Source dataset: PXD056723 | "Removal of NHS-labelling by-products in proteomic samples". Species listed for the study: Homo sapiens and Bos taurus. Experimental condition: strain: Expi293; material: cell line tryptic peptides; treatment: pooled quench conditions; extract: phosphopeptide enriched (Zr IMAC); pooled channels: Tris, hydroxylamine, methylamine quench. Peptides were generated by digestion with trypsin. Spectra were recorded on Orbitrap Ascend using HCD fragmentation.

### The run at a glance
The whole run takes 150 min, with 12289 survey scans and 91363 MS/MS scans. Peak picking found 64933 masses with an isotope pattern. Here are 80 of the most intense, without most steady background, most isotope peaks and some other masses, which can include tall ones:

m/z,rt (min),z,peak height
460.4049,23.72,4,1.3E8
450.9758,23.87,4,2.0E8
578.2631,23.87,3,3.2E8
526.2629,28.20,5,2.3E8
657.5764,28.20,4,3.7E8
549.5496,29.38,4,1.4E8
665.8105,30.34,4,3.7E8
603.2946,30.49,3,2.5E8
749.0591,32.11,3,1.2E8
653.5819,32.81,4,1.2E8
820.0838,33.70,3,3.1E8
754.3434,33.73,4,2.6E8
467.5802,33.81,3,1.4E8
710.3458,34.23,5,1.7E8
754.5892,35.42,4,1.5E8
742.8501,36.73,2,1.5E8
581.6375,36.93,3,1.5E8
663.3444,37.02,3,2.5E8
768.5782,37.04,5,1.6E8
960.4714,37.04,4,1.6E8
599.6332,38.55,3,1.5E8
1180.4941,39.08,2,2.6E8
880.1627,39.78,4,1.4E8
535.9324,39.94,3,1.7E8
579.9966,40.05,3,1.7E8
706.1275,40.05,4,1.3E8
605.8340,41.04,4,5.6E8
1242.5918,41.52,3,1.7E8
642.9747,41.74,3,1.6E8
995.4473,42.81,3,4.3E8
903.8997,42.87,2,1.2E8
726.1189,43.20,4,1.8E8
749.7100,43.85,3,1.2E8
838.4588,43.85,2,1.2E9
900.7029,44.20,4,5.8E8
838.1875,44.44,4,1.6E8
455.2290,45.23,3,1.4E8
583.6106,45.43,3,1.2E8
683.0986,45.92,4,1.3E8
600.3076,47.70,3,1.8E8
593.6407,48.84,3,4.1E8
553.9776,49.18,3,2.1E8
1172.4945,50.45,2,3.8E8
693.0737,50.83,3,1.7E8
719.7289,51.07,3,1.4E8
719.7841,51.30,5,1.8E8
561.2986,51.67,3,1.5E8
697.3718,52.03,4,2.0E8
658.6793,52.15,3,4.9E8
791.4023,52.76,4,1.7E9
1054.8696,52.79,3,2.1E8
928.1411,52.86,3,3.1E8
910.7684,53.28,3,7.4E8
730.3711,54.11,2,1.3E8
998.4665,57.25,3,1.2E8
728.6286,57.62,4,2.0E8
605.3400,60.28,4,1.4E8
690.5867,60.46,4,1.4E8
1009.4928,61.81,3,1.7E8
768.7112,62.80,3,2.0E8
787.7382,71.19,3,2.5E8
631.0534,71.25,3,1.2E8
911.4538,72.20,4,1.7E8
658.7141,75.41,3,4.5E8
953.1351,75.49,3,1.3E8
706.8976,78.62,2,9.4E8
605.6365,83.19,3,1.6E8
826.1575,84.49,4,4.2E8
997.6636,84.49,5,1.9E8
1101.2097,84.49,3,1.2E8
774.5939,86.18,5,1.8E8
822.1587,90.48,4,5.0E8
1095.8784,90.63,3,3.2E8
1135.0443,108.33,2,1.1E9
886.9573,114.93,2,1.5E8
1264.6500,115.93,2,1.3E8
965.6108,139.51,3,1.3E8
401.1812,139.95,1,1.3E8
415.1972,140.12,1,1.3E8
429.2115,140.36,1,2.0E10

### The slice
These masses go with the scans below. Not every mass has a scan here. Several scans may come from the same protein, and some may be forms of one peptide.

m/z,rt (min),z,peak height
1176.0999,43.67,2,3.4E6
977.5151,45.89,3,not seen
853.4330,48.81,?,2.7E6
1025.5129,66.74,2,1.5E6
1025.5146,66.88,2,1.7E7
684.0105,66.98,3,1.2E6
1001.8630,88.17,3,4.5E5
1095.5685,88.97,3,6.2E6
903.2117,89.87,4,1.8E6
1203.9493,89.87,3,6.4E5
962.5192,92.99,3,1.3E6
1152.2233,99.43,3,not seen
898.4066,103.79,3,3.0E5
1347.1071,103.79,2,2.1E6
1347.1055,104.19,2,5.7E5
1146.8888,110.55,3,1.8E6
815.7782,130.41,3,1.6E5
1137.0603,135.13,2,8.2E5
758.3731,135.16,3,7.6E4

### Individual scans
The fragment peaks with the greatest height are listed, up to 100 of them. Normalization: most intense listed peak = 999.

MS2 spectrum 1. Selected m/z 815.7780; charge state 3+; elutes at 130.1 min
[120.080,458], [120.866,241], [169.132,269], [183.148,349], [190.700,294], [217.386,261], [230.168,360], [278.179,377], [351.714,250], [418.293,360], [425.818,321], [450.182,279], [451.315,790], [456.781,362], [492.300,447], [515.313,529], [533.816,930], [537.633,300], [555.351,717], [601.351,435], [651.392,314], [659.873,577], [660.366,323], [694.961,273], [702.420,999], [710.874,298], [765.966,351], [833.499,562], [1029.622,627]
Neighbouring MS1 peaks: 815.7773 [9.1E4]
Peak annotations: {"451.32": "y1+ +K(tmtpro)", "651.39": "y3+ +AE", "418.29": "b1+ +(tmtpro)-I", "555.35": "b2+ +H", "278.18": "b2++", "702.42": "b3+ +F", "351.71": "b3++", "456.78": "b5++ +PL", "492.30": "b6++ +A", "659.87": "b9++ +TYA", "833.50": "y5-H3PO4+", "1029.62": "y7-H3PO4+", "515.31": "y7-H3PO4++", "533.82": "b7-H2O++", "120.08": "imm(F)"}
Plausible peptides: {"(tmtpro)-IHFPLATYAPVIS(ph)AEK(tmtpro)": "secure"}
From: Tubulin alpha-1B chain (TUBA1B, P68363) (or a close relative)

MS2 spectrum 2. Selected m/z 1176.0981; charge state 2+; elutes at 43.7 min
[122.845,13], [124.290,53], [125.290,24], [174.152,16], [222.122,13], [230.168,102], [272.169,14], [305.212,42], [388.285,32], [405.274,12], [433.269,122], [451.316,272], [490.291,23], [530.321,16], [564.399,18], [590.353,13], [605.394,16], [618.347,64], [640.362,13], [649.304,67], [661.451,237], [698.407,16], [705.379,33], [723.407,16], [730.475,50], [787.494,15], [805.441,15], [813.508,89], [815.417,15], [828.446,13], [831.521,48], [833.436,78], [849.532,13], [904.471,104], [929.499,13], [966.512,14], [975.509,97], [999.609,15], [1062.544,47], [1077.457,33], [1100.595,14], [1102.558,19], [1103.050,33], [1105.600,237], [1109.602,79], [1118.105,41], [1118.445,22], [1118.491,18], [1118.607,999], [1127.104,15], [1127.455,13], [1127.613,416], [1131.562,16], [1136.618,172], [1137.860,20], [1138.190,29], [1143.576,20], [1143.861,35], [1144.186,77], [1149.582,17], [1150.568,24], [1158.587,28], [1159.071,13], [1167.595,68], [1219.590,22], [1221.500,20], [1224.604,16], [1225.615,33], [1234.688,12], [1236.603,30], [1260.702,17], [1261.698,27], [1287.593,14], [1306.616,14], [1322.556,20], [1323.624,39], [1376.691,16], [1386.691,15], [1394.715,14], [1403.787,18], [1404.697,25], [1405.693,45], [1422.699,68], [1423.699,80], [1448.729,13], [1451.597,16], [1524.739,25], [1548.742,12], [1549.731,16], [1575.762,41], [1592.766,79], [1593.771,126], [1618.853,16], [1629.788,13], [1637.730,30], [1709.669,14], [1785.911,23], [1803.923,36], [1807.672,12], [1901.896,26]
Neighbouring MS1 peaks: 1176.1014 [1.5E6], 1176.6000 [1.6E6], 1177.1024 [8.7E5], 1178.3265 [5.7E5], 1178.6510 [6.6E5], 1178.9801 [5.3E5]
Peak annotations: {"451.32": "y1+ +K(tmtpro)", "564.40": "y2+ +I", "661.45": "y3+ +P", "828.45": "y4+ +S(ph)", "929.50": "y5+ +T", "1376.69": "y10+", "433.27": "b1+ +(tmtpro)-Q", "490.29": "b2+ +G", "618.35": "b3+ +Q", "705.38": "b4+ +S", "833.44": "b5+ +Q", "904.47": "b6+ +A", "975.51": "b7+ +A", "1062.54": "b8+ +S", "1149.58": "b9+ +S", "1236.60": "b10+ +S", "1323.62": "b11+ +S", "1422.70": "b12+ +V", "730.48": "y4-H3PO4+", "831.52": "y5-H3PO4+", "1629.79": "y13-NH3+", "1901.90": "y16-NH3+", "1131.56": "b9-H2O+", "1306.62": "b11-NH3+", "1404.70": "b12-H2O+", "1592.77": "b14-H3PO4+", "405.27": "a1+", "590.35": "a3+", "805.44": "a5+", "1394.72": "a12+", "1127.10": "p-H3PO4++", "1167.60": "p-NH3++", "305.21": "whole tag", "1423.70": "b12+ isotope", "1593.77": "b14-H3PO4+ isotope"}
Plausible peptides: {"(tmtpro)-QGQSQAASSSSVTS(ph)PIK(tmtpro)": "secure"}
From: Cyclin-T2 (CCNT2, O60583)

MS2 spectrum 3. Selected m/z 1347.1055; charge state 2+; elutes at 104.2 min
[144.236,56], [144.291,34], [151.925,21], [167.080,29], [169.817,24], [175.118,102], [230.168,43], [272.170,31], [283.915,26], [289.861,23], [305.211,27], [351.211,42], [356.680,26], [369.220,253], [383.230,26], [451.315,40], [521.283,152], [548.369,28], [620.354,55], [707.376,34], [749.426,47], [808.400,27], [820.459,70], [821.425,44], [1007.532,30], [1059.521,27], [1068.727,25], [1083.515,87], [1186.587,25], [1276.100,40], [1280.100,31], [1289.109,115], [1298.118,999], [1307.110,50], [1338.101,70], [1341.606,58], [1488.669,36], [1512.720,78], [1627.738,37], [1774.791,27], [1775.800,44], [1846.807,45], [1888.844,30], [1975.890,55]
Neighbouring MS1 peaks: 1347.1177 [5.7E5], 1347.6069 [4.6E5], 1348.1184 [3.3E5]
Peak annotations: {"175.12": "y1+ +R", "272.17": "y2+ +P", "369.22": "y3+ +P", "521.28": "b2+ +(tmtpro)-TD", "620.35": "b3+ +V", "707.38": "b4+ +S", "821.43": "b5+ +N", "1083.52": "b7+ +FD", "1341.61": "b9+ +EE", "1488.67": "b10+ +F", "1775.80": "b13+ +TGE", "1846.81": "b14+ +A", "351.21": "y3-H2O+", "749.43": "y7-H3PO4+", "820.46": "y8-H3PO4+", "1512.72": "y14-H3PO4+", "1627.74": "y15-H3PO4+", "1774.79": "y16-H3PO4+", "1888.84": "y17-H3PO4+", "1975.89": "y18-H3PO4+", "1298.12": "p-H3PO4++", "1338.10": "p-H2O++", "305.21": "whole tag"}
Plausible peptides: {"(tmtpro)-TDVSNFDEEFTGEAPTLS(ph)PPR": "probable", "(tmtpro)-TDVSNFDEEFTGEAPT(ph)LSPPR": "outside chance"}
The fragments leave the site open.
From: Serine/threonine-protein kinase N1 (PKN1, Q16512)

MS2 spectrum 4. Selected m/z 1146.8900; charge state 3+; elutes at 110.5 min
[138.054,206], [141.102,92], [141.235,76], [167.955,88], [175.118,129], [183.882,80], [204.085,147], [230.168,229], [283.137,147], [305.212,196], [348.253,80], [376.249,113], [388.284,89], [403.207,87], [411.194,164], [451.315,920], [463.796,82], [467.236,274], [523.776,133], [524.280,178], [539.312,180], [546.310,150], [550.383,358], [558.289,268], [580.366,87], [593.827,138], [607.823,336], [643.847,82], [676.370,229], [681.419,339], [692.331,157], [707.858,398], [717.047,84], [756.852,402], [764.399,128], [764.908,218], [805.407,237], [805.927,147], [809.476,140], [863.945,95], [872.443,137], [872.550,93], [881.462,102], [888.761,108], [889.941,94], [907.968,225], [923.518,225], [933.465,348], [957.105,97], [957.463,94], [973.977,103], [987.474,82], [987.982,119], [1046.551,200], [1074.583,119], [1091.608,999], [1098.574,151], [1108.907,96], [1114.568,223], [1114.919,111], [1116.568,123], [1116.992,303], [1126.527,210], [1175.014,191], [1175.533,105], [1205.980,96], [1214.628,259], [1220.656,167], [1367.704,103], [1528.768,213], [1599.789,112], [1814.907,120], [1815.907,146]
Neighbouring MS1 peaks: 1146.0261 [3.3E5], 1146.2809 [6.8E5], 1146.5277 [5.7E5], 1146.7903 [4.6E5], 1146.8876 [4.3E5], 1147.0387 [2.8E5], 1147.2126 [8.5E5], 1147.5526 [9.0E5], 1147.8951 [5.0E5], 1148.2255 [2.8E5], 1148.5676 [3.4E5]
Peak annotations: {"451.32": "y1+ +K(tmtpro)", "550.38": "y2+ +V", "681.42": "y3+ +M", "809.48": "y4+ +Q", "923.52": "y5+ +N", "1091.61": "y7+ +PA", "546.31": "y7++", "1220.66": "y8+ +E", "1367.70": "y9+ +F", "376.25": "b1+ +(tmtpro)-A", "539.31": "b2+ +Y", "676.37": "b3+ +H", "805.41": "b4+ +E", "403.21": "b4++", "933.47": "b5+ +Q", "467.24": "b5++", "1046.55": "b6+ +L", "523.78": "b6++", "692.33": "b9++ +S(ph)VA", "756.85": "b10++ +E", "1074.58": "y7-NH3+", "558.29": "b7-H3PO4++", "1214.63": "b8-H3PO4+", "607.82": "b8-H3PO4++", "707.86": "b10-H3PO4++", "764.40": "b11-H3PO4++", "987.47": "b15-H3PO4++", "348.25": "a1+", "283.14": "int(PAN)", "411.19": "int(PANQ)", "305.21": "whole tag", "764.91": "b11-H3PO4++ isotope", "987.98": "b15-H3PO4++ isotope"}
Plausible peptides: {"(tmtpro)-AYHEQLS(ph)VAEITNAC(cam)FEPANQMVK(tmtpro)": "secure"}
From: Tubulin alpha-1B chain (TUBA1B, P68363) (or a close relative)

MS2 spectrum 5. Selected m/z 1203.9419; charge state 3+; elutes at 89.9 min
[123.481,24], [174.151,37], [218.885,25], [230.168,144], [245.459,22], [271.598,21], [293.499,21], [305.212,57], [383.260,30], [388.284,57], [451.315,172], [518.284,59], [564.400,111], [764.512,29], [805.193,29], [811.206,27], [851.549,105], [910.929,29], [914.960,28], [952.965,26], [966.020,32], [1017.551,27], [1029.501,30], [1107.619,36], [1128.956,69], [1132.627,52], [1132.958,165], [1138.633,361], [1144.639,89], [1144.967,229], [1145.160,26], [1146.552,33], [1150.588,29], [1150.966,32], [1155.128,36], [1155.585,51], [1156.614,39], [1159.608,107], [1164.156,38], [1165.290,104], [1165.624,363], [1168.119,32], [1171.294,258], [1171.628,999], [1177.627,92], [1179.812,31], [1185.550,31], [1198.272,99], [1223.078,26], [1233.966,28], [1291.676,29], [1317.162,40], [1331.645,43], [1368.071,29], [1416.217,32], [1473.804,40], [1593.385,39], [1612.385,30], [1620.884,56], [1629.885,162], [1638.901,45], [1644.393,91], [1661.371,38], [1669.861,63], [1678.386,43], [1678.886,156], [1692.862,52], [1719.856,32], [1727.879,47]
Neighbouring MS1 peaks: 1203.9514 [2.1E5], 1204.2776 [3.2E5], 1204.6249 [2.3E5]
Peak annotations: {"451.32": "y1+ +K(tmtpro)", "564.40": "y2+ +L", "764.51": "y4+ +TV", "851.55": "y5+ +S", "1107.62": "y15++", "1164.16": "y16++ +L", "1029.50": "b7+", "914.96": "b11++", "1692.86": "y13-H2O+", "518.28": "b3-H3PO4+", "1185.55": "b9-H3PO4+", "966.02": "b13-H3PO4++", "1171.29": "p-H3PO4+++", "1198.27": "p-NH3+++", "305.21": "whole tag", "1171.63": "p-H3PO4+++ isotope"}
Plausible peptides: {"(tmtpro)-SGS(ph)LSGRSS(ph)LK(tmtpro)AEAENTSEVSTVLK(tmtpro)": "outside chance", "(tmtpro)-SGS(ph)LSGRS(ph)SLK(tmtpro)AEAENTSEVSTVLK(tmtpro)": "outside chance", "(tmtpro)-S(ph)GSLSGRSS(ph)LK(tmtpro)AEAENTSEVSTVLK(tmtpro)": "outside chance", "(tmtpro)-S(ph)GSLSGRS(ph)SLK(tmtpro)AEAENTSEVSTVLK(tmtpro)": "outside chance"}
The fragments leave the site open.
From: Serine/threonine-protein kinase N1 (PKN1, Q16512), if the peptide is right

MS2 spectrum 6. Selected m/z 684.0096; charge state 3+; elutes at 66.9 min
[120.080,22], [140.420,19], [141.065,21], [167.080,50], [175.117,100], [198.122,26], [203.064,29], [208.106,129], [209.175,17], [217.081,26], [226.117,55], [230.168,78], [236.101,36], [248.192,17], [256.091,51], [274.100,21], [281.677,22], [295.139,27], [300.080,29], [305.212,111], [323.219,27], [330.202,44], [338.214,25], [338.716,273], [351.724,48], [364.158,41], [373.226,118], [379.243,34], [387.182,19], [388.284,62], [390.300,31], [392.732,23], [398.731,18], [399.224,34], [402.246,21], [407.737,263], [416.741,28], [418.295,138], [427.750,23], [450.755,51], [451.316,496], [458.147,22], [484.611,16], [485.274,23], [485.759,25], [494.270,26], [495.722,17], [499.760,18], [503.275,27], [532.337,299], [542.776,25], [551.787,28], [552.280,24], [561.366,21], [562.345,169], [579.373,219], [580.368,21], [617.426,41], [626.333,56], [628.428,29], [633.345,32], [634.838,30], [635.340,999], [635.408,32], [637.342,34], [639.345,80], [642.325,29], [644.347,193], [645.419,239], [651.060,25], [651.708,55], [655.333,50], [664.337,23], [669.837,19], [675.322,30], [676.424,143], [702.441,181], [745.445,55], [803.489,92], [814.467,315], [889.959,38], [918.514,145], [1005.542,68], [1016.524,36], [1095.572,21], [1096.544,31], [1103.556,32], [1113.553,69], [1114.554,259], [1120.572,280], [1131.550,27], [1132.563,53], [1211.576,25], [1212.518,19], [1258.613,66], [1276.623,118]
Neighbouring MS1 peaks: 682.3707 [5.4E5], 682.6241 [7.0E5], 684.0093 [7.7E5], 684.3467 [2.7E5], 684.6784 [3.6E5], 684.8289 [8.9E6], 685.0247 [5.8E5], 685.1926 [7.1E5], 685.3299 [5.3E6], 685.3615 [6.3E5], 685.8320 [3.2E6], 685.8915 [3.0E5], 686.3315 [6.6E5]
Peak annotations: {"451.32": "y1+ +K(tmtpro)", "579.37": "y2+ +Q", "676.42": "y3+ +P", "338.72": "y3++", "418.30": "b1+ +(tmtpro)-L", "532.34": "b2+ +N", "645.42": "b3+ +L", "702.44": "b4+ +G", "803.49": "b5+ +T", "918.51": "b6+ +D", "1005.54": "b7+ +S", "1120.57": "b8+ +D", "561.37": "y2-H2O+", "562.35": "y2-NH3+", "281.68": "y2-NH3++", "330.20": "y3-NH3++", "745.45": "y4-H3PO4+", "373.23": "y4-H3PO4++", "416.74": "y5-H3PO4++", "1276.62": "b10-H3PO4+", "390.30": "a1+", "617.43": "a3+", "198.12": "int(PQ-CO)", "203.06": "int(DS)", "217.08": "int(TD)", "226.12": "int(PQ)", "256.09": "int(GTD-H2O)", "274.10": "int(GTD)", "387.18": "int(LGTD)", "305.21": "whole tag"}
Plausible peptides: {"(tmtpro)-LNLGTDSDSS(ph)PQK(tmtpro)": "secure"}
From: Serine/threonine-protein kinase N1 (PKN1, Q16512)

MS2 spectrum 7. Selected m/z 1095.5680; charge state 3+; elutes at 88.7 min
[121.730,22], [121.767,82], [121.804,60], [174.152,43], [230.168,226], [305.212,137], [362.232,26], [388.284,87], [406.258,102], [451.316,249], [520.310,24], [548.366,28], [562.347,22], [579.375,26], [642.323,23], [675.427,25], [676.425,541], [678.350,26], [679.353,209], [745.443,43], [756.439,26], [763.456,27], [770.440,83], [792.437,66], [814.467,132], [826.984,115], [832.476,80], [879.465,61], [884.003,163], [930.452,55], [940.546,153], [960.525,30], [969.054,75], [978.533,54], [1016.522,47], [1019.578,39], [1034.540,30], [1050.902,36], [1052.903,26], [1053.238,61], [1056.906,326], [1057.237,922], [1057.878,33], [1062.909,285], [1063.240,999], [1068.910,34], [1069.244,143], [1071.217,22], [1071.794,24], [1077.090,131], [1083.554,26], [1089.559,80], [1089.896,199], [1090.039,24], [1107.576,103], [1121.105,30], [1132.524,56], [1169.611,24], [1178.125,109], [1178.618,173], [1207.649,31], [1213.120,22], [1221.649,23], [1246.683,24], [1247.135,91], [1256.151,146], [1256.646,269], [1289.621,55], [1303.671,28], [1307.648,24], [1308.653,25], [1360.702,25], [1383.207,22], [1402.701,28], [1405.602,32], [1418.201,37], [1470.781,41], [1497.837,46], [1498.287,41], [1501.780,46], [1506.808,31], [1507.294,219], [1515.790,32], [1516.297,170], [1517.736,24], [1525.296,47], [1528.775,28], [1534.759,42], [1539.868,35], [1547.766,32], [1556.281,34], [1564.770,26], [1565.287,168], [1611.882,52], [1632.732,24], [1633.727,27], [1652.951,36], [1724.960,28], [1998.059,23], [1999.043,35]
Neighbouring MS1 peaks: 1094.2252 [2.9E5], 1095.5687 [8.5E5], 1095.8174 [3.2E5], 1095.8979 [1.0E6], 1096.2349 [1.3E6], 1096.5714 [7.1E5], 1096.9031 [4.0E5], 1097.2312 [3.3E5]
Relative to scan 6, the neutral mass is about 1234.68 Da heavier. Shared peaks include that scan's y1+, y2+ and y3+. Moved by the same mass: scan 6's b1+ to 1652.95 (b10+ here).
Peak annotations: {"451.32": "y1+ +K(tmtpro)", "579.38": "y2+ +Q", "676.43": "y3+ +P", "930.45": "y5+ +SS(ph)", "1405.60": "y10+", "1632.73": "y12+ +NL", "1089.56": "y14++ +K(tmtpro)L", "1247.14": "y17++ +SVE", "1303.67": "y18++ +I", "406.26": "b1+ +(tmtpro)-T", "679.35": "b4+ +TGD", "792.44": "b5+ +I", "879.47": "b6+ +S", "978.53": "b7+ +V", "1107.58": "b8+ +E", "1539.87": "b9+ +K(tmtpro)", "770.44": "b9++", "1652.95": "b10+ +L", "826.98": "b10++", "884.00": "b11++ +N", "940.55": "b12++ +L", "969.05": "b13++ +G", "1019.58": "b14++ +T", "1077.09": "b15++ +D", "1178.13": "b17++ +SD", "562.35": "y2-NH3+", "745.44": "y4-H3PO4+", "832.48": "y5-H3PO4+", "1034.54": "y7-H3PO4+", "1534.76": "y12-H3PO4+", "960.53": "b7-H2O+", "1169.61": "b17-NH3++", "1213.12": "b18-NH3++", "1256.15": "b19-H3PO4++", "1062.91": "p-H3PO4+++", "1089.90": "p-NH3+++", "675.43": "int(EK(tmtpro)L)", "305.21": "whole tag", "1063.24": "p-H3PO4+++ isotope", "1178.62": "b17++ isotope", "1256.65": "b19-H3PO4++ isotope", "1633.73": "y12+ isotope"}
Plausible peptides: {"(tmtpro)-TTGDISVEK(tmtpro)LNLGTDSDSS(ph)PQK(tmtpro)": "uncertain", "(tmtpro)-TTGDISVEK(tmtpro)LNLGTDSDS(ph)SPQK(tmtpro)": "uncertain"}
The fragments leave the site open.
From: Serine/threonine-protein kinase N1 (PKN1, Q16512)

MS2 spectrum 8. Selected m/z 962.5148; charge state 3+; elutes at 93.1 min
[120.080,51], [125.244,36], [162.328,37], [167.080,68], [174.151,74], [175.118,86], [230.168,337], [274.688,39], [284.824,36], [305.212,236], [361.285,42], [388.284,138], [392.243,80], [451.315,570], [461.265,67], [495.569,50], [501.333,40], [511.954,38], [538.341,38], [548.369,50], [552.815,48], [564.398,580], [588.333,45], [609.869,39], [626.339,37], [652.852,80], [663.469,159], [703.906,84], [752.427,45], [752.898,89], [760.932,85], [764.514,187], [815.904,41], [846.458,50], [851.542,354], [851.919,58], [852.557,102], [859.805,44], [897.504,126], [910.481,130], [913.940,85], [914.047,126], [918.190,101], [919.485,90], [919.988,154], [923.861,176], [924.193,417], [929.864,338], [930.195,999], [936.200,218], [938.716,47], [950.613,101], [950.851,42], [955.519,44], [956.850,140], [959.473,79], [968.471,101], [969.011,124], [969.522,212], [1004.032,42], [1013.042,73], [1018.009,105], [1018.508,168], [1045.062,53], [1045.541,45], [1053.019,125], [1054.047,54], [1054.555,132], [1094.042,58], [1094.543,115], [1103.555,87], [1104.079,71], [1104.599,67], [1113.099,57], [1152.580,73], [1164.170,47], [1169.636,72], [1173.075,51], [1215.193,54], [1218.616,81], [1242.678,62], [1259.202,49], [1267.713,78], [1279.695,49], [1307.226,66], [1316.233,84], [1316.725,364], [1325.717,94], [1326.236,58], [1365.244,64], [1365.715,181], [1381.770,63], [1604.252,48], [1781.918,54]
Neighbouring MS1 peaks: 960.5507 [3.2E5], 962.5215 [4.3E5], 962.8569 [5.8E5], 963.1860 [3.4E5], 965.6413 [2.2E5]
Peak annotations: {"451.32": "y1+ +K(tmtpro)", "564.40": "y2+ +L", "663.47": "y3+ +V", "764.51": "y4+ +T", "851.54": "y5+ +S", "950.61": "y6+ +V", "1381.77": "y10+", "1781.92": "y14+", "1164.17": "y16++ +LK(tmtpro)", "392.24": "b1+ +(tmtpro)-S", "552.82": "b4++ +S(ph)LK(tmtpro)", "588.33": "b5++ +A", "652.85": "b6++ +E", "752.90": "b8++ +AE", "968.47": "b12++", "1018.01": "b13++ +V", "461.27": "b2-H3PO4+", "703.91": "b8-H3PO4++", "760.93": "b9-H3PO4++", "851.92": "b10-NH3++", "919.49": "b12-H3PO4++", "959.47": "b12-H2O++", "969.01": "b13-H3PO4++", "1053.02": "b14-NH3++", "1152.58": "b16-H2O++", "929.86": "p-H3PO4+++", "956.85": "p-NH3+++", "305.21": "whole tag", "919.99": "b12-H3PO4++ isotope", "930.20": "p-H3PO4+++ isotope", "1018.51": "b13++ isotope"}
Plausible peptides: {"(tmtpro)-SS(ph)LK(tmtpro)AEAENTSEVSTVLK(tmtpro)": "probable", "(tmtpro)-S(ph)SLK(tmtpro)AEAENTSEVSTVLK(tmtpro)": "outside chance"}
The fragments leave the site open.
From: Serine/threonine-protein kinase N1 (PKN1, Q16512)

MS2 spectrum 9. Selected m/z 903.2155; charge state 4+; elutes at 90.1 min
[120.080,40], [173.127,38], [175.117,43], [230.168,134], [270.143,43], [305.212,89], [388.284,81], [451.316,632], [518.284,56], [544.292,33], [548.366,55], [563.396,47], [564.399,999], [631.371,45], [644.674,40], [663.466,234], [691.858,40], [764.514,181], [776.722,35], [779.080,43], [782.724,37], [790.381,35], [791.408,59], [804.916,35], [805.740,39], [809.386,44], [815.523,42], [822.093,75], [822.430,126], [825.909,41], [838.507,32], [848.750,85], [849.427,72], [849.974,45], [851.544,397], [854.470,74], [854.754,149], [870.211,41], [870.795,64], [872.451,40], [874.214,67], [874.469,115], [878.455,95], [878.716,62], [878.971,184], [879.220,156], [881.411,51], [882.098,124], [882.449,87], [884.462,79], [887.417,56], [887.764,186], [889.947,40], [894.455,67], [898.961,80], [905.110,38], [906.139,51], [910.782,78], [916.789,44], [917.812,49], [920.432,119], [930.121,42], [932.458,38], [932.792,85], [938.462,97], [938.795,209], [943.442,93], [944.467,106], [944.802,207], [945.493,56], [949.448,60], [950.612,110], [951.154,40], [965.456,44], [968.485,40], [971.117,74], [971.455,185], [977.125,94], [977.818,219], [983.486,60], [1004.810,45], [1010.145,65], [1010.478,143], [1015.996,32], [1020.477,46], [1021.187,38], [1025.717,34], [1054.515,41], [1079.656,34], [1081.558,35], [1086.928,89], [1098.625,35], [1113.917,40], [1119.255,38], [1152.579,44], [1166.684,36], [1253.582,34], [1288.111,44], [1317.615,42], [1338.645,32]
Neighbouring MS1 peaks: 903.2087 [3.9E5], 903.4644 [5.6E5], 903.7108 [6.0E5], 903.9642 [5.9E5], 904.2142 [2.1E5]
Peak annotations: {"451.32": "y1+ +K(tmtpro)", "564.40": "y2+ +L", "663.47": "y3+ +V", "764.51": "y4+ +T", "851.54": "y5+ +S", "950.61": "y6+ +V", "1079.66": "y7+ +E", "1166.68": "y8+ +S", "887.42": "b19+++", "920.43": "b20+++ +V", "949.45": "b21+++ +S", "518.28": "b3-H3PO4+", "631.37": "b4-H3PO4+", "878.72": "p-H3PO4++++", "898.96": "p-NH3++++", "305.21": "whole tag", "878.97": "p-H3PO4++++ isotope", "879.22": "p-H3PO4++++ 2nd isotope"}
Plausible peptides: {"(tmtpro)-S(ph)GSLSGRSS(ph)LK(tmtpro)AEAENTSEVSTVLK(tmtpro)": "outside chance", "(tmtpro)-S(ph)GSLS(ph)GRSSLK(tmtpro)AEAENTSEVSTVLK(tmtpro)": "outside chance", "(tmtpro)-S(ph)GSLSGRS(ph)SLK(tmtpro)AEAENTSEVSTVLK(tmtpro)": "outside chance", "(tmtpro)-SGS(ph)LSGRSS(ph)LK(tmtpro)AEAENTSEVSTVLK(tmtpro)": "outside chance"}
The fragments leave the site open.
From: Serine/threonine-protein kinase N1 (PKN1, Q16512), if the peptide is right

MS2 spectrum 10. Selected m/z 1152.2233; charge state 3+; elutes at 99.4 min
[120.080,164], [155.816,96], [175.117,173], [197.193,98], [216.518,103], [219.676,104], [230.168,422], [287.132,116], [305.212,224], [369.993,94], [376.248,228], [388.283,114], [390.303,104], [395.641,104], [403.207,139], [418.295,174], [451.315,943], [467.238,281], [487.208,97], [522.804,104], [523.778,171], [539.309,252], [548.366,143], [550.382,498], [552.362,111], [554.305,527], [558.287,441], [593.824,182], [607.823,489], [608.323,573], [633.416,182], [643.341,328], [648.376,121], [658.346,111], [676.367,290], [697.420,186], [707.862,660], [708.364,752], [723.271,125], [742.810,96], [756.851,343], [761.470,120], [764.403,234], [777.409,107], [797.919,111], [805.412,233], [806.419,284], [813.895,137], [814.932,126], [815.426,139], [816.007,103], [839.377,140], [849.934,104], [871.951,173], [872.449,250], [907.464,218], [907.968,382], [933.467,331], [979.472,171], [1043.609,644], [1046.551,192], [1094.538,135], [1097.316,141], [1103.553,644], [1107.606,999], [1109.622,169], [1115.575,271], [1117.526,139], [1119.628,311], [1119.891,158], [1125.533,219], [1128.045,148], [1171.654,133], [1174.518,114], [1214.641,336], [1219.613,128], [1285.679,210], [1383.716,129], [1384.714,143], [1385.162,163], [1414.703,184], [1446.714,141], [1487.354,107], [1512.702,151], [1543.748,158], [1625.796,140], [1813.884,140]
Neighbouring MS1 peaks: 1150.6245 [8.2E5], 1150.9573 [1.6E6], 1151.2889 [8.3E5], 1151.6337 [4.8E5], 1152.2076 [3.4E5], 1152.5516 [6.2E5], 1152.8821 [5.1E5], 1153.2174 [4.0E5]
Against scan 4, the neutral mass is about 16.00 Da heavier. Recurring here: that scan's b4++, b5+, b5++, b6+, b6++, b10++, y1+ and y2+. Moved by the same mass, divided by the ion's charge: that scan's y3+ to 697.42, y7+ to 1107.61, y7++ to 554.31, y9+ to 1383.72.
Peak annotations: {"451.32": "y1+ +K(tmtpro)", "550.38": "y2+ +V", "697.42": "y3+ +M(ox)", "1107.61": "y7+", "554.31": "y7++", "1383.72": "y9+ +FE", "1543.75": "y10+ +C(cam)", "376.25": "b1+ +(tmtpro)-A", "539.31": "b2+ +Y", "676.37": "b3+ +H", "805.41": "b4+ +E", "403.21": "b4++", "933.47": "b5+ +Q", "467.24": "b5++", "1046.55": "b6+ +L", "523.78": "b6++", "1512.70": "b10+", "756.85": "b10++", "1625.80": "b11+ +I", "1174.52": "b17++", "1043.61": "y7-CH4SO+", "1219.61": "y8-NH3+", "1115.58": "b7-H3PO4+", "558.29": "b7-H3PO4++", "1214.64": "b8-H3PO4+", "607.82": "b8-H3PO4++", "1285.68": "b9-H3PO4+", "643.34": "b9-H3PO4++", "1414.70": "b10-H3PO4+", "707.86": "b10-H3PO4++", "764.40": "b11-H3PO4++", "814.93": "b12-H3PO4++", "871.95": "b13-H3PO4++", "907.46": "b14-H3PO4++", "1125.53": "b17-H3PO4++", "648.38": "a3+", "287.13": "int(TNA)", "120.08": "imm(F)", "305.21": "whole tag", "608.32": "b8-H3PO4++ isotope", "708.36": "b10-H3PO4++ isotope", "815.43": "b12-H3PO4++ isotope", "872.45": "b13-H3PO4++ isotope", "907.97": "b14-H3PO4++ isotope", "1384.71": "y9+ isotope"}
Plausible peptides: {"(tmtpro)-AYHEQLS(ph)VAEITNAC(cam)FEPANQM(ox)VK(tmtpro)": "secure"}
From: Tubulin alpha-1B chain (TUBA1B, P68363) (or a close relative)

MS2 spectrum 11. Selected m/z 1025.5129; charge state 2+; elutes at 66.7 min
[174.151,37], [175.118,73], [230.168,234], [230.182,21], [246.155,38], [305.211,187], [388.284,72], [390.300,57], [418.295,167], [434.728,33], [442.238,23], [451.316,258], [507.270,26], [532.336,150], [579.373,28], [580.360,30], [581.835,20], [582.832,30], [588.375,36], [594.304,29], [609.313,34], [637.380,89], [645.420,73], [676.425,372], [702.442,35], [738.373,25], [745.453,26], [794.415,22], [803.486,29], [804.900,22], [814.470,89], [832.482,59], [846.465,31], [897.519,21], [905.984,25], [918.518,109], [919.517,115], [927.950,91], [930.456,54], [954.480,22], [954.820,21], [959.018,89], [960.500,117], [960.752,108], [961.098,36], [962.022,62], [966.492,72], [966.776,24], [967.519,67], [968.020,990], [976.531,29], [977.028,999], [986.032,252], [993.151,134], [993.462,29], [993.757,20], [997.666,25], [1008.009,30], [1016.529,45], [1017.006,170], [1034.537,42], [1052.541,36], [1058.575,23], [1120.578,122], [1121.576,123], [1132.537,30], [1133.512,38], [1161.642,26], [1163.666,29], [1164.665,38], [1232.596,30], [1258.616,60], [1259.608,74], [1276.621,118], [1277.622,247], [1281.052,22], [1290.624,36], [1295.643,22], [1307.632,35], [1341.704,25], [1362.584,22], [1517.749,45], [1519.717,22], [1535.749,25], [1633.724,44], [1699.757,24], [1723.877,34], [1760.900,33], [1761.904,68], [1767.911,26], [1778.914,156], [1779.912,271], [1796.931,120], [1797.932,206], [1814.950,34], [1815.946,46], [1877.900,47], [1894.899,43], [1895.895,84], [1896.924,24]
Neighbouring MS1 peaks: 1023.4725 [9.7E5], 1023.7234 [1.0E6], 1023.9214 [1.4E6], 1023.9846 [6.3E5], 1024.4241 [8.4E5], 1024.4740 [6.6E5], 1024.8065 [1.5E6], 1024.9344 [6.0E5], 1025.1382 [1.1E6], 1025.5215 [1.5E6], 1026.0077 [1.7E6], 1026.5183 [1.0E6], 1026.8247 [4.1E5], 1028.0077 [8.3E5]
Same neutral mass as scan 6, in a different charge state and at about the same time. Recurring here: that scan's b3+, b4+, b5+, b6+, b8+, y1+, y2+ and y3+.
Peak annotations: {"451.32": "y1+ +K(tmtpro)", "579.37": "y2+ +Q", "676.43": "y3+ +P", "930.46": "y5+ +SS(ph)", "418.30": "b1+ +(tmtpro)-L", "532.34": "b2+ +N", "645.42": "b3+ +L", "702.44": "b4+ +G", "803.49": "b5+ +T", "918.52": "b6+ +D", "1120.58": "b8+ +SD", "745.45": "y4-H3PO4+", "832.48": "y5-H3PO4+", "1034.54": "y7-H3PO4+", "1307.63": "y10-H3PO4+", "1276.62": "b10-H3PO4+", "390.30": "a1+", "976.53": "p-H3PO4++", "1017.01": "p-NH3++", "305.21": "whole tag", "919.52": "b6+ isotope", "1121.58": "b8+ isotope"}
Plausible peptides: {"(tmtpro)-LNLGTDSDSS(ph)PQK(tmtpro)": "probable", "(tmtpro)-LNLGTDSDS(ph)SPQK(tmtpro)": "outside chance"}
The fragments leave the site open.
From: Serine/threonine-protein kinase N1 (PKN1, Q16512)

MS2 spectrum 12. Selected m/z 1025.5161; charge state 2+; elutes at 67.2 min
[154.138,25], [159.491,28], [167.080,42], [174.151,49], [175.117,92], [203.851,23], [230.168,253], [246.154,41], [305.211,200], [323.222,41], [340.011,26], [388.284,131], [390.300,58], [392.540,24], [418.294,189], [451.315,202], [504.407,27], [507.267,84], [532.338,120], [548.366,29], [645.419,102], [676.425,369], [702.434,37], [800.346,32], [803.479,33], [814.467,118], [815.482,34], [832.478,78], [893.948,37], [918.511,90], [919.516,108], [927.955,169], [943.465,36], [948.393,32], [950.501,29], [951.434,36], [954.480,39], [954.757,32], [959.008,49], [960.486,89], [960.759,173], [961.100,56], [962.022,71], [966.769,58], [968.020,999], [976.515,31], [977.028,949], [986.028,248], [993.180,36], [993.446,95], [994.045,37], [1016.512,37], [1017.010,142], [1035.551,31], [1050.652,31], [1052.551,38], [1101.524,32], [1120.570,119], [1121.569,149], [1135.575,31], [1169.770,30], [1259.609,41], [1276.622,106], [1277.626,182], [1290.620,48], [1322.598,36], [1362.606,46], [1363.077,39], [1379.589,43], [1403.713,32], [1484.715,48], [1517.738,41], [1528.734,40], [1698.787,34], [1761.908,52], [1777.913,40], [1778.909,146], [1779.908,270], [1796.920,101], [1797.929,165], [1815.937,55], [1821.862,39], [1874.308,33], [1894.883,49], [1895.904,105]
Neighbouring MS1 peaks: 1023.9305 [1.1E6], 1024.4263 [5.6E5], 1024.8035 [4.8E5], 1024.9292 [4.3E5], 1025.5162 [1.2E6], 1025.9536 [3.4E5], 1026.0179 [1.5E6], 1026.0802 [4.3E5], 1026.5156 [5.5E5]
Same precursor as scan 11 and at about the same time. The peaks in common include that scan's b2+, b3+, b4+, b5+, b6+, b8+, y1+ and y3+.
Peak annotations: {"451.32": "y1+ +K(tmtpro)", "676.43": "y3+ +PQ", "418.29": "b1+ +(tmtpro)-L", "532.34": "b2+ +N", "645.42": "b3+ +L", "702.43": "b4+ +G", "803.48": "b5+ +T", "918.51": "b6+ +D", "1120.57": "b8+ +SD", "832.48": "y5-H3PO4+", "1276.62": "b10-H3PO4+", "390.30": "a1+", "976.52": "p-H3PO4++", "1016.51": "p-H2O++", "305.21": "whole tag", "1121.57": "b8+ isotope"}
Plausible peptides: {"(tmtpro)-LNLGTDSDSS(ph)PQK(tmtpro)": "probable", "(tmtpro)-LNLGTDSDS(ph)SPQK(tmtpro)": "outside chance"}
The fragments leave the site open.
From: Serine/threonine-protein kinase N1 (PKN1, Q16512)

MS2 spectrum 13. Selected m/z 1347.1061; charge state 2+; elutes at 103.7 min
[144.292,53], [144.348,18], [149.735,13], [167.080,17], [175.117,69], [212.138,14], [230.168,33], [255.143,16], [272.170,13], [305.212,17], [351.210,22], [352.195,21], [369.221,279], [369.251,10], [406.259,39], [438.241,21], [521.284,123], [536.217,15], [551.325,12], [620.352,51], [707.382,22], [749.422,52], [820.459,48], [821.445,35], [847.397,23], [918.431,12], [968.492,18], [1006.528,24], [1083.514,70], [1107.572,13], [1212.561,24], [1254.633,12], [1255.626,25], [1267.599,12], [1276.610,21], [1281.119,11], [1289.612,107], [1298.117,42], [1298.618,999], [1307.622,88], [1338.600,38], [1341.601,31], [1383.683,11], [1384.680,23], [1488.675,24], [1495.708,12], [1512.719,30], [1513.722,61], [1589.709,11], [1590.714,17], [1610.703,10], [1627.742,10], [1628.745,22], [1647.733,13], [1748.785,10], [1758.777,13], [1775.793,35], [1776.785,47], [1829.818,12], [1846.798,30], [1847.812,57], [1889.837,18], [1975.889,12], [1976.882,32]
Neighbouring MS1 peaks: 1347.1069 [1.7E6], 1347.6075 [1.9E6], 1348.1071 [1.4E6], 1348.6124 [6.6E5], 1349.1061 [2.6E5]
The same precursor as scan 3 and at about the same time. Recurring here: scan 3's b7+, b9+, b10+, b13+, b14+, y1+, y2+ and y3+.
Peak annotations: {"175.12": "y1+ +R", "272.17": "y2+ +P", "369.22": "y3+ +P", "536.22": "y4+ +S(ph)", "847.40": "y7+ +PTL", "918.43": "y8+ +A", "1610.70": "y14+", "406.26": "b1+ +(tmtpro)-T", "521.28": "b2+ +D", "620.35": "b3+ +V", "707.38": "b4+ +S", "968.49": "b6+ +NF", "1083.51": "b7+ +D", "1212.56": "b8+ +E", "1341.60": "b9+ +E", "1488.68": "b10+ +F", "1589.71": "b11+ +T", "1775.79": "b13+ +GE", "1846.80": "b14+ +A", "255.14": "y2-NH3+", "351.21": "y3-H2O+", "352.20": "y3-NH3+", "438.24": "y4-H3PO4+", "551.33": "y5-H3PO4+", "749.42": "y7-H3PO4+", "820.46": "y8-H3PO4+", "1006.53": "y10-H3PO4+", "1107.57": "y11-H3PO4+", "1254.63": "y12-H3PO4+", "1383.68": "y13-H3PO4+", "1512.72": "y14-H3PO4+", "1627.74": "y15-H3PO4+", "1975.89": "y18-H3PO4+", "1298.12": "p-H3PO4++", "1338.60": "p-NH3++", "305.21": "whole tag", "1590.71": "b11+ isotope", "1776.79": "b13+ isotope", "1847.81": "b14+ isotope"}
Plausible peptides: {"(tmtpro)-TDVSNFDEEFTGEAPTLS(ph)PPR": "secure"}
From: Serine/threonine-protein kinase N1 (PKN1, Q16512)

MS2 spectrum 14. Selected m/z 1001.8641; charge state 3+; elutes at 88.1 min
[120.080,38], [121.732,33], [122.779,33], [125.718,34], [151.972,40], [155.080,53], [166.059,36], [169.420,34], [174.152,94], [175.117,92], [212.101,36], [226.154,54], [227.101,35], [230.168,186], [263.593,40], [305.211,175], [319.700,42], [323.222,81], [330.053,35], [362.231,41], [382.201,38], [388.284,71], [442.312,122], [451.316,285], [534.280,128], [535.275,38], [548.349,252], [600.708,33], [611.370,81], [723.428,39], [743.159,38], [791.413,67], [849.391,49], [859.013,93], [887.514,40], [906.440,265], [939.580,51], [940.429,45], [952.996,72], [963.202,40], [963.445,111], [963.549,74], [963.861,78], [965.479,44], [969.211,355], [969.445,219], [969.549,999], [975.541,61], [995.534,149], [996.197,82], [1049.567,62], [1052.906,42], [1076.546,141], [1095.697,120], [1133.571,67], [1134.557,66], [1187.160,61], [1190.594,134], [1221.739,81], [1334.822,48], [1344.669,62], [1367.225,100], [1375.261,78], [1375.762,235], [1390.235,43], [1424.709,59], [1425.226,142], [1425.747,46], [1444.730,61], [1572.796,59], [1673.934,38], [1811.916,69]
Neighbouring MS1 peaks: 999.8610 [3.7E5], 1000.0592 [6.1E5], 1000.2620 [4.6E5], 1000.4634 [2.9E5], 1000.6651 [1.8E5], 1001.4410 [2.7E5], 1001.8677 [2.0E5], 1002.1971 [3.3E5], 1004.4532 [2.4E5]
Peak annotations: {"451.32": "y1+ +K(tmtpro)", "442.31": "y2++ +K(tmtpro)", "1095.70": "y4+ +PD", "548.35": "y4++", "1049.57": "y15++", "362.23": "b1+ +(tmtpro)-G", "534.28": "b3+ +GD", "791.41": "b6+ +SGL", "906.44": "b7+ +D", "963.45": "b8+ +G", "1076.55": "b9+ +L", "1133.57": "b10+ +G", "1190.59": "b11+ +G", "1344.67": "b13+ +PG", "1221.74": "y6-H3PO4+", "611.37": "y6-H3PO4++", "1334.82": "y7-H3PO4+", "969.21": "p-H3PO4+++", "996.20": "p-NH3+++", "212.10": "int(GGP)", "305.21": "whole tag", "969.55": "p-H3PO4+++ isotope"}
Plausible peptides: {"(tmtpro)-GGDSGLDGLGGPGVQLGS(ph)PDK(tmtpro)K(tmtpro)": "secure"}
From: Pygopus homolog 1 (PYGO1, Q9Y3Y4)

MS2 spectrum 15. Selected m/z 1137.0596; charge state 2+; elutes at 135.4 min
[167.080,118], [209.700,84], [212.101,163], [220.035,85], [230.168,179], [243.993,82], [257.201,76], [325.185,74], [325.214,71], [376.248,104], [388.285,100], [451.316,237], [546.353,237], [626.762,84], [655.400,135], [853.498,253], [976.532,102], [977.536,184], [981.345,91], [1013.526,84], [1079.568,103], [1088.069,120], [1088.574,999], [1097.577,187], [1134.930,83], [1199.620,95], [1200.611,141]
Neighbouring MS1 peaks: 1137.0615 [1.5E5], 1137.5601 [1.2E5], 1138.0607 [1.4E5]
Peak annotations: {"451.32": "y1+ +K(tmtpro)", "655.40": "y3+ +GF", "853.50": "y5+ +PT", "1013.53": "y6+ +C(cam)", "976.53": "b6-H3PO4+", "1088.07": "p-H3PO4++"}
Plausible peptides: {"(tmtpro)-S(ph)IQFVDWC(cam)PTGFK(tmtpro)": "probable"}
From: Tubulin alpha-1B chain (TUBA1B, P68363) (or a close relative)

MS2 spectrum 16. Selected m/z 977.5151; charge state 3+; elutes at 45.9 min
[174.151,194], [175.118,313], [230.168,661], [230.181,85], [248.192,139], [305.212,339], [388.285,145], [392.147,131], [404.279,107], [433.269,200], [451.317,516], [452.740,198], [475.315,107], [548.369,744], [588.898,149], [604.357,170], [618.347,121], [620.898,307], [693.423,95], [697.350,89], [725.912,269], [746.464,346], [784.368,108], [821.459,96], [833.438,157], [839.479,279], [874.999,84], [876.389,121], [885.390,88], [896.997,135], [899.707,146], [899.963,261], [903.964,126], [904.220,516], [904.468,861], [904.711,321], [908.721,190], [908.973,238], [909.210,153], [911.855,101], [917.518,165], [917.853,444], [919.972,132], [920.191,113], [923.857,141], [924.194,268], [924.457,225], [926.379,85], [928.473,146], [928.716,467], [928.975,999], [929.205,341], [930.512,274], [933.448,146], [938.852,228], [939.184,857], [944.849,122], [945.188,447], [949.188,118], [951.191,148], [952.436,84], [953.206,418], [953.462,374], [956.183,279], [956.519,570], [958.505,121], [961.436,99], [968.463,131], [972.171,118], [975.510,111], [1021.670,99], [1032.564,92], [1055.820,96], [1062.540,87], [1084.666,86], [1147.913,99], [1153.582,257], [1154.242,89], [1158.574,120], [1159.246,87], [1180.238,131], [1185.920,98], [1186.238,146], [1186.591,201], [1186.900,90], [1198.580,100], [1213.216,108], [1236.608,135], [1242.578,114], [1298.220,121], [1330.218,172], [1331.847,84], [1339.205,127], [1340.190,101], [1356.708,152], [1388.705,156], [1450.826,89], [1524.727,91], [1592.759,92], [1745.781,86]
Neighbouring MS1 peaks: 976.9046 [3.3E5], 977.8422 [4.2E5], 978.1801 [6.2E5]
Relative to scan 2, this peptide measures about 579.34 Da heavier. Shared peaks include that scan's b1+, b3+, b5+, b6+, b7+, b8+, b10+ and y1+.
Peak annotations: {"451.32": "y1+ +K(tmtpro)", "620.90": "y5++", "433.27": "b1+ +(tmtpro)-Q", "618.35": "b3+ +GQ", "833.44": "b5+ +SQ", "904.47": "b6+ +A", "975.51": "b7+ +A", "1062.54": "b8+ +S", "1236.61": "b10+ +SS", "588.90": "y5-CH4SO++", "1592.76": "b14-H3PO4+", "1158.57": "b17-NH3++", "944.85": "p-H3PO4+++", "956.18": "p-CH4SO+++", "305.21": "whole tag", "956.52": "p-CH4SO+++ isotope"}
Plausible peptides: {"(tmtpro)-QGQSQAASSSSVTS(ph)PIK(tmtpro)M(ox)K(tmtpro)": "uncertain", "(tmtpro)-QGQSQAASSSS(ph)VTSPIK(tmtpro)M(ox)K(tmtpro)": "outside chance", "(tmtpro)-QGQSQAASSSSVT(ph)SPIK(tmtpro)M(ox)K(tmtpro)": "outside chance", "(tmtpro)-QGQSQAASS(ph)SSVTSPIK(tmtpro)M(ox)K(tmtpro)": "outside chance"}
The fragments leave the site open.
From: Cyclin-T2 (CCNT2, O60583), if the peptide is right

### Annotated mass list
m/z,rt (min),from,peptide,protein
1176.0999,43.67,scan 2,(tmtpro)-QGQSQAASSSSVTS(ph)PIK(tmtpro),CCNT2
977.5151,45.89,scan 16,(tmtpro)-QGQSQAASSSSVTS(ph)PIK(tmtpro)M(ox)K(tmtpro) (uncertain),"CCNT2, if the peptide is right"
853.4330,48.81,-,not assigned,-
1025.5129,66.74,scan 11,(tmtpro)-LNLGTDSDSS(ph)PQK(tmtpro) (site uncertain),PKN1
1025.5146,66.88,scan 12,(tmtpro)-LNLGTDSDSS(ph)PQK(tmtpro) (site uncertain),PKN1
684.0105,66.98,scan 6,(tmtpro)-LNLGTDSDSS(ph)PQK(tmtpro),PKN1
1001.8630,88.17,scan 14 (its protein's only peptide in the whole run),(tmtpro)-GGDSGLDGLGGPGVQLGS(ph)PDK(tmtpro)K(tmtpro),PYGO1 (rests on one peptide)
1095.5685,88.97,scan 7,(tmtpro)-TTGDISVEK(tmtpro)LNLGTDSDSS(ph)PQK(tmtpro) (site uncertain),PKN1
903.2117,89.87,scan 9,(tmtpro)-S(ph)GSLSGRSS(ph)LK(tmtpro)AEAENTSEVSTVLK(tmtpro) (only a guess),"PKN1, if the peptide is right"
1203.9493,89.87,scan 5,(tmtpro)-SGS(ph)LSGRSS(ph)LK(tmtpro)AEAENTSEVSTVLK(tmtpro) (only a guess),"PKN1, if the peptide is right"
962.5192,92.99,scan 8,(tmtpro)-SS(ph)LK(tmtpro)AEAENTSEVSTVLK(tmtpro) (site uncertain),PKN1
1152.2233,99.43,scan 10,(tmtpro)-AYHEQLS(ph)VAEITNAC(cam)FEPANQM(ox)VK(tmtpro),TUBA1B (or a close relative)
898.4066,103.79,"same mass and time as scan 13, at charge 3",(tmtpro)-TDVSNFDEEFTGEAPTLS(ph)PPR,PKN1
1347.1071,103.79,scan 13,(tmtpro)-TDVSNFDEEFTGEAPTLS(ph)PPR,PKN1
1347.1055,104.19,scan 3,(tmtpro)-TDVSNFDEEFTGEAPTLS(ph)PPR (site uncertain),PKN1
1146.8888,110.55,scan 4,(tmtpro)-AYHEQLS(ph)VAEITNAC(cam)FEPANQMVK(tmtpro),TUBA1B (or a close relative)
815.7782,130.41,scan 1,(tmtpro)-IHFPLATYAPVIS(ph)AEK(tmtpro),TUBA1B (or a close relative)
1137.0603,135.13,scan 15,(tmtpro)-S(ph)IQFVDWC(cam)PTGFK(tmtpro),TUBA1B (or a close relative)
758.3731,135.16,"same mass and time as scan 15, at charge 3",(tmtpro)-S(ph)IQFVDWC(cam)PTGFK(tmtpro),TUBA1B (or a close relative)

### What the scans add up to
- Scans 1, 4, 10 and 15: 3 peptides of Tubulin alpha-1B chain (TUBA1B, P68363). These scans cover residues 265-304 and 340-352 of its 451 residues. Each could also come from a close relative.
- Scans 3, 6, 7, 8, 11, 12 and 13: 4 peptides of Serine/threonine-protein kinase N1 (PKN1, Q16512). These scans cover residues 379-396, 544-565 and 899-919 of its 942 residues. Scans 5 and 9 may belong here too.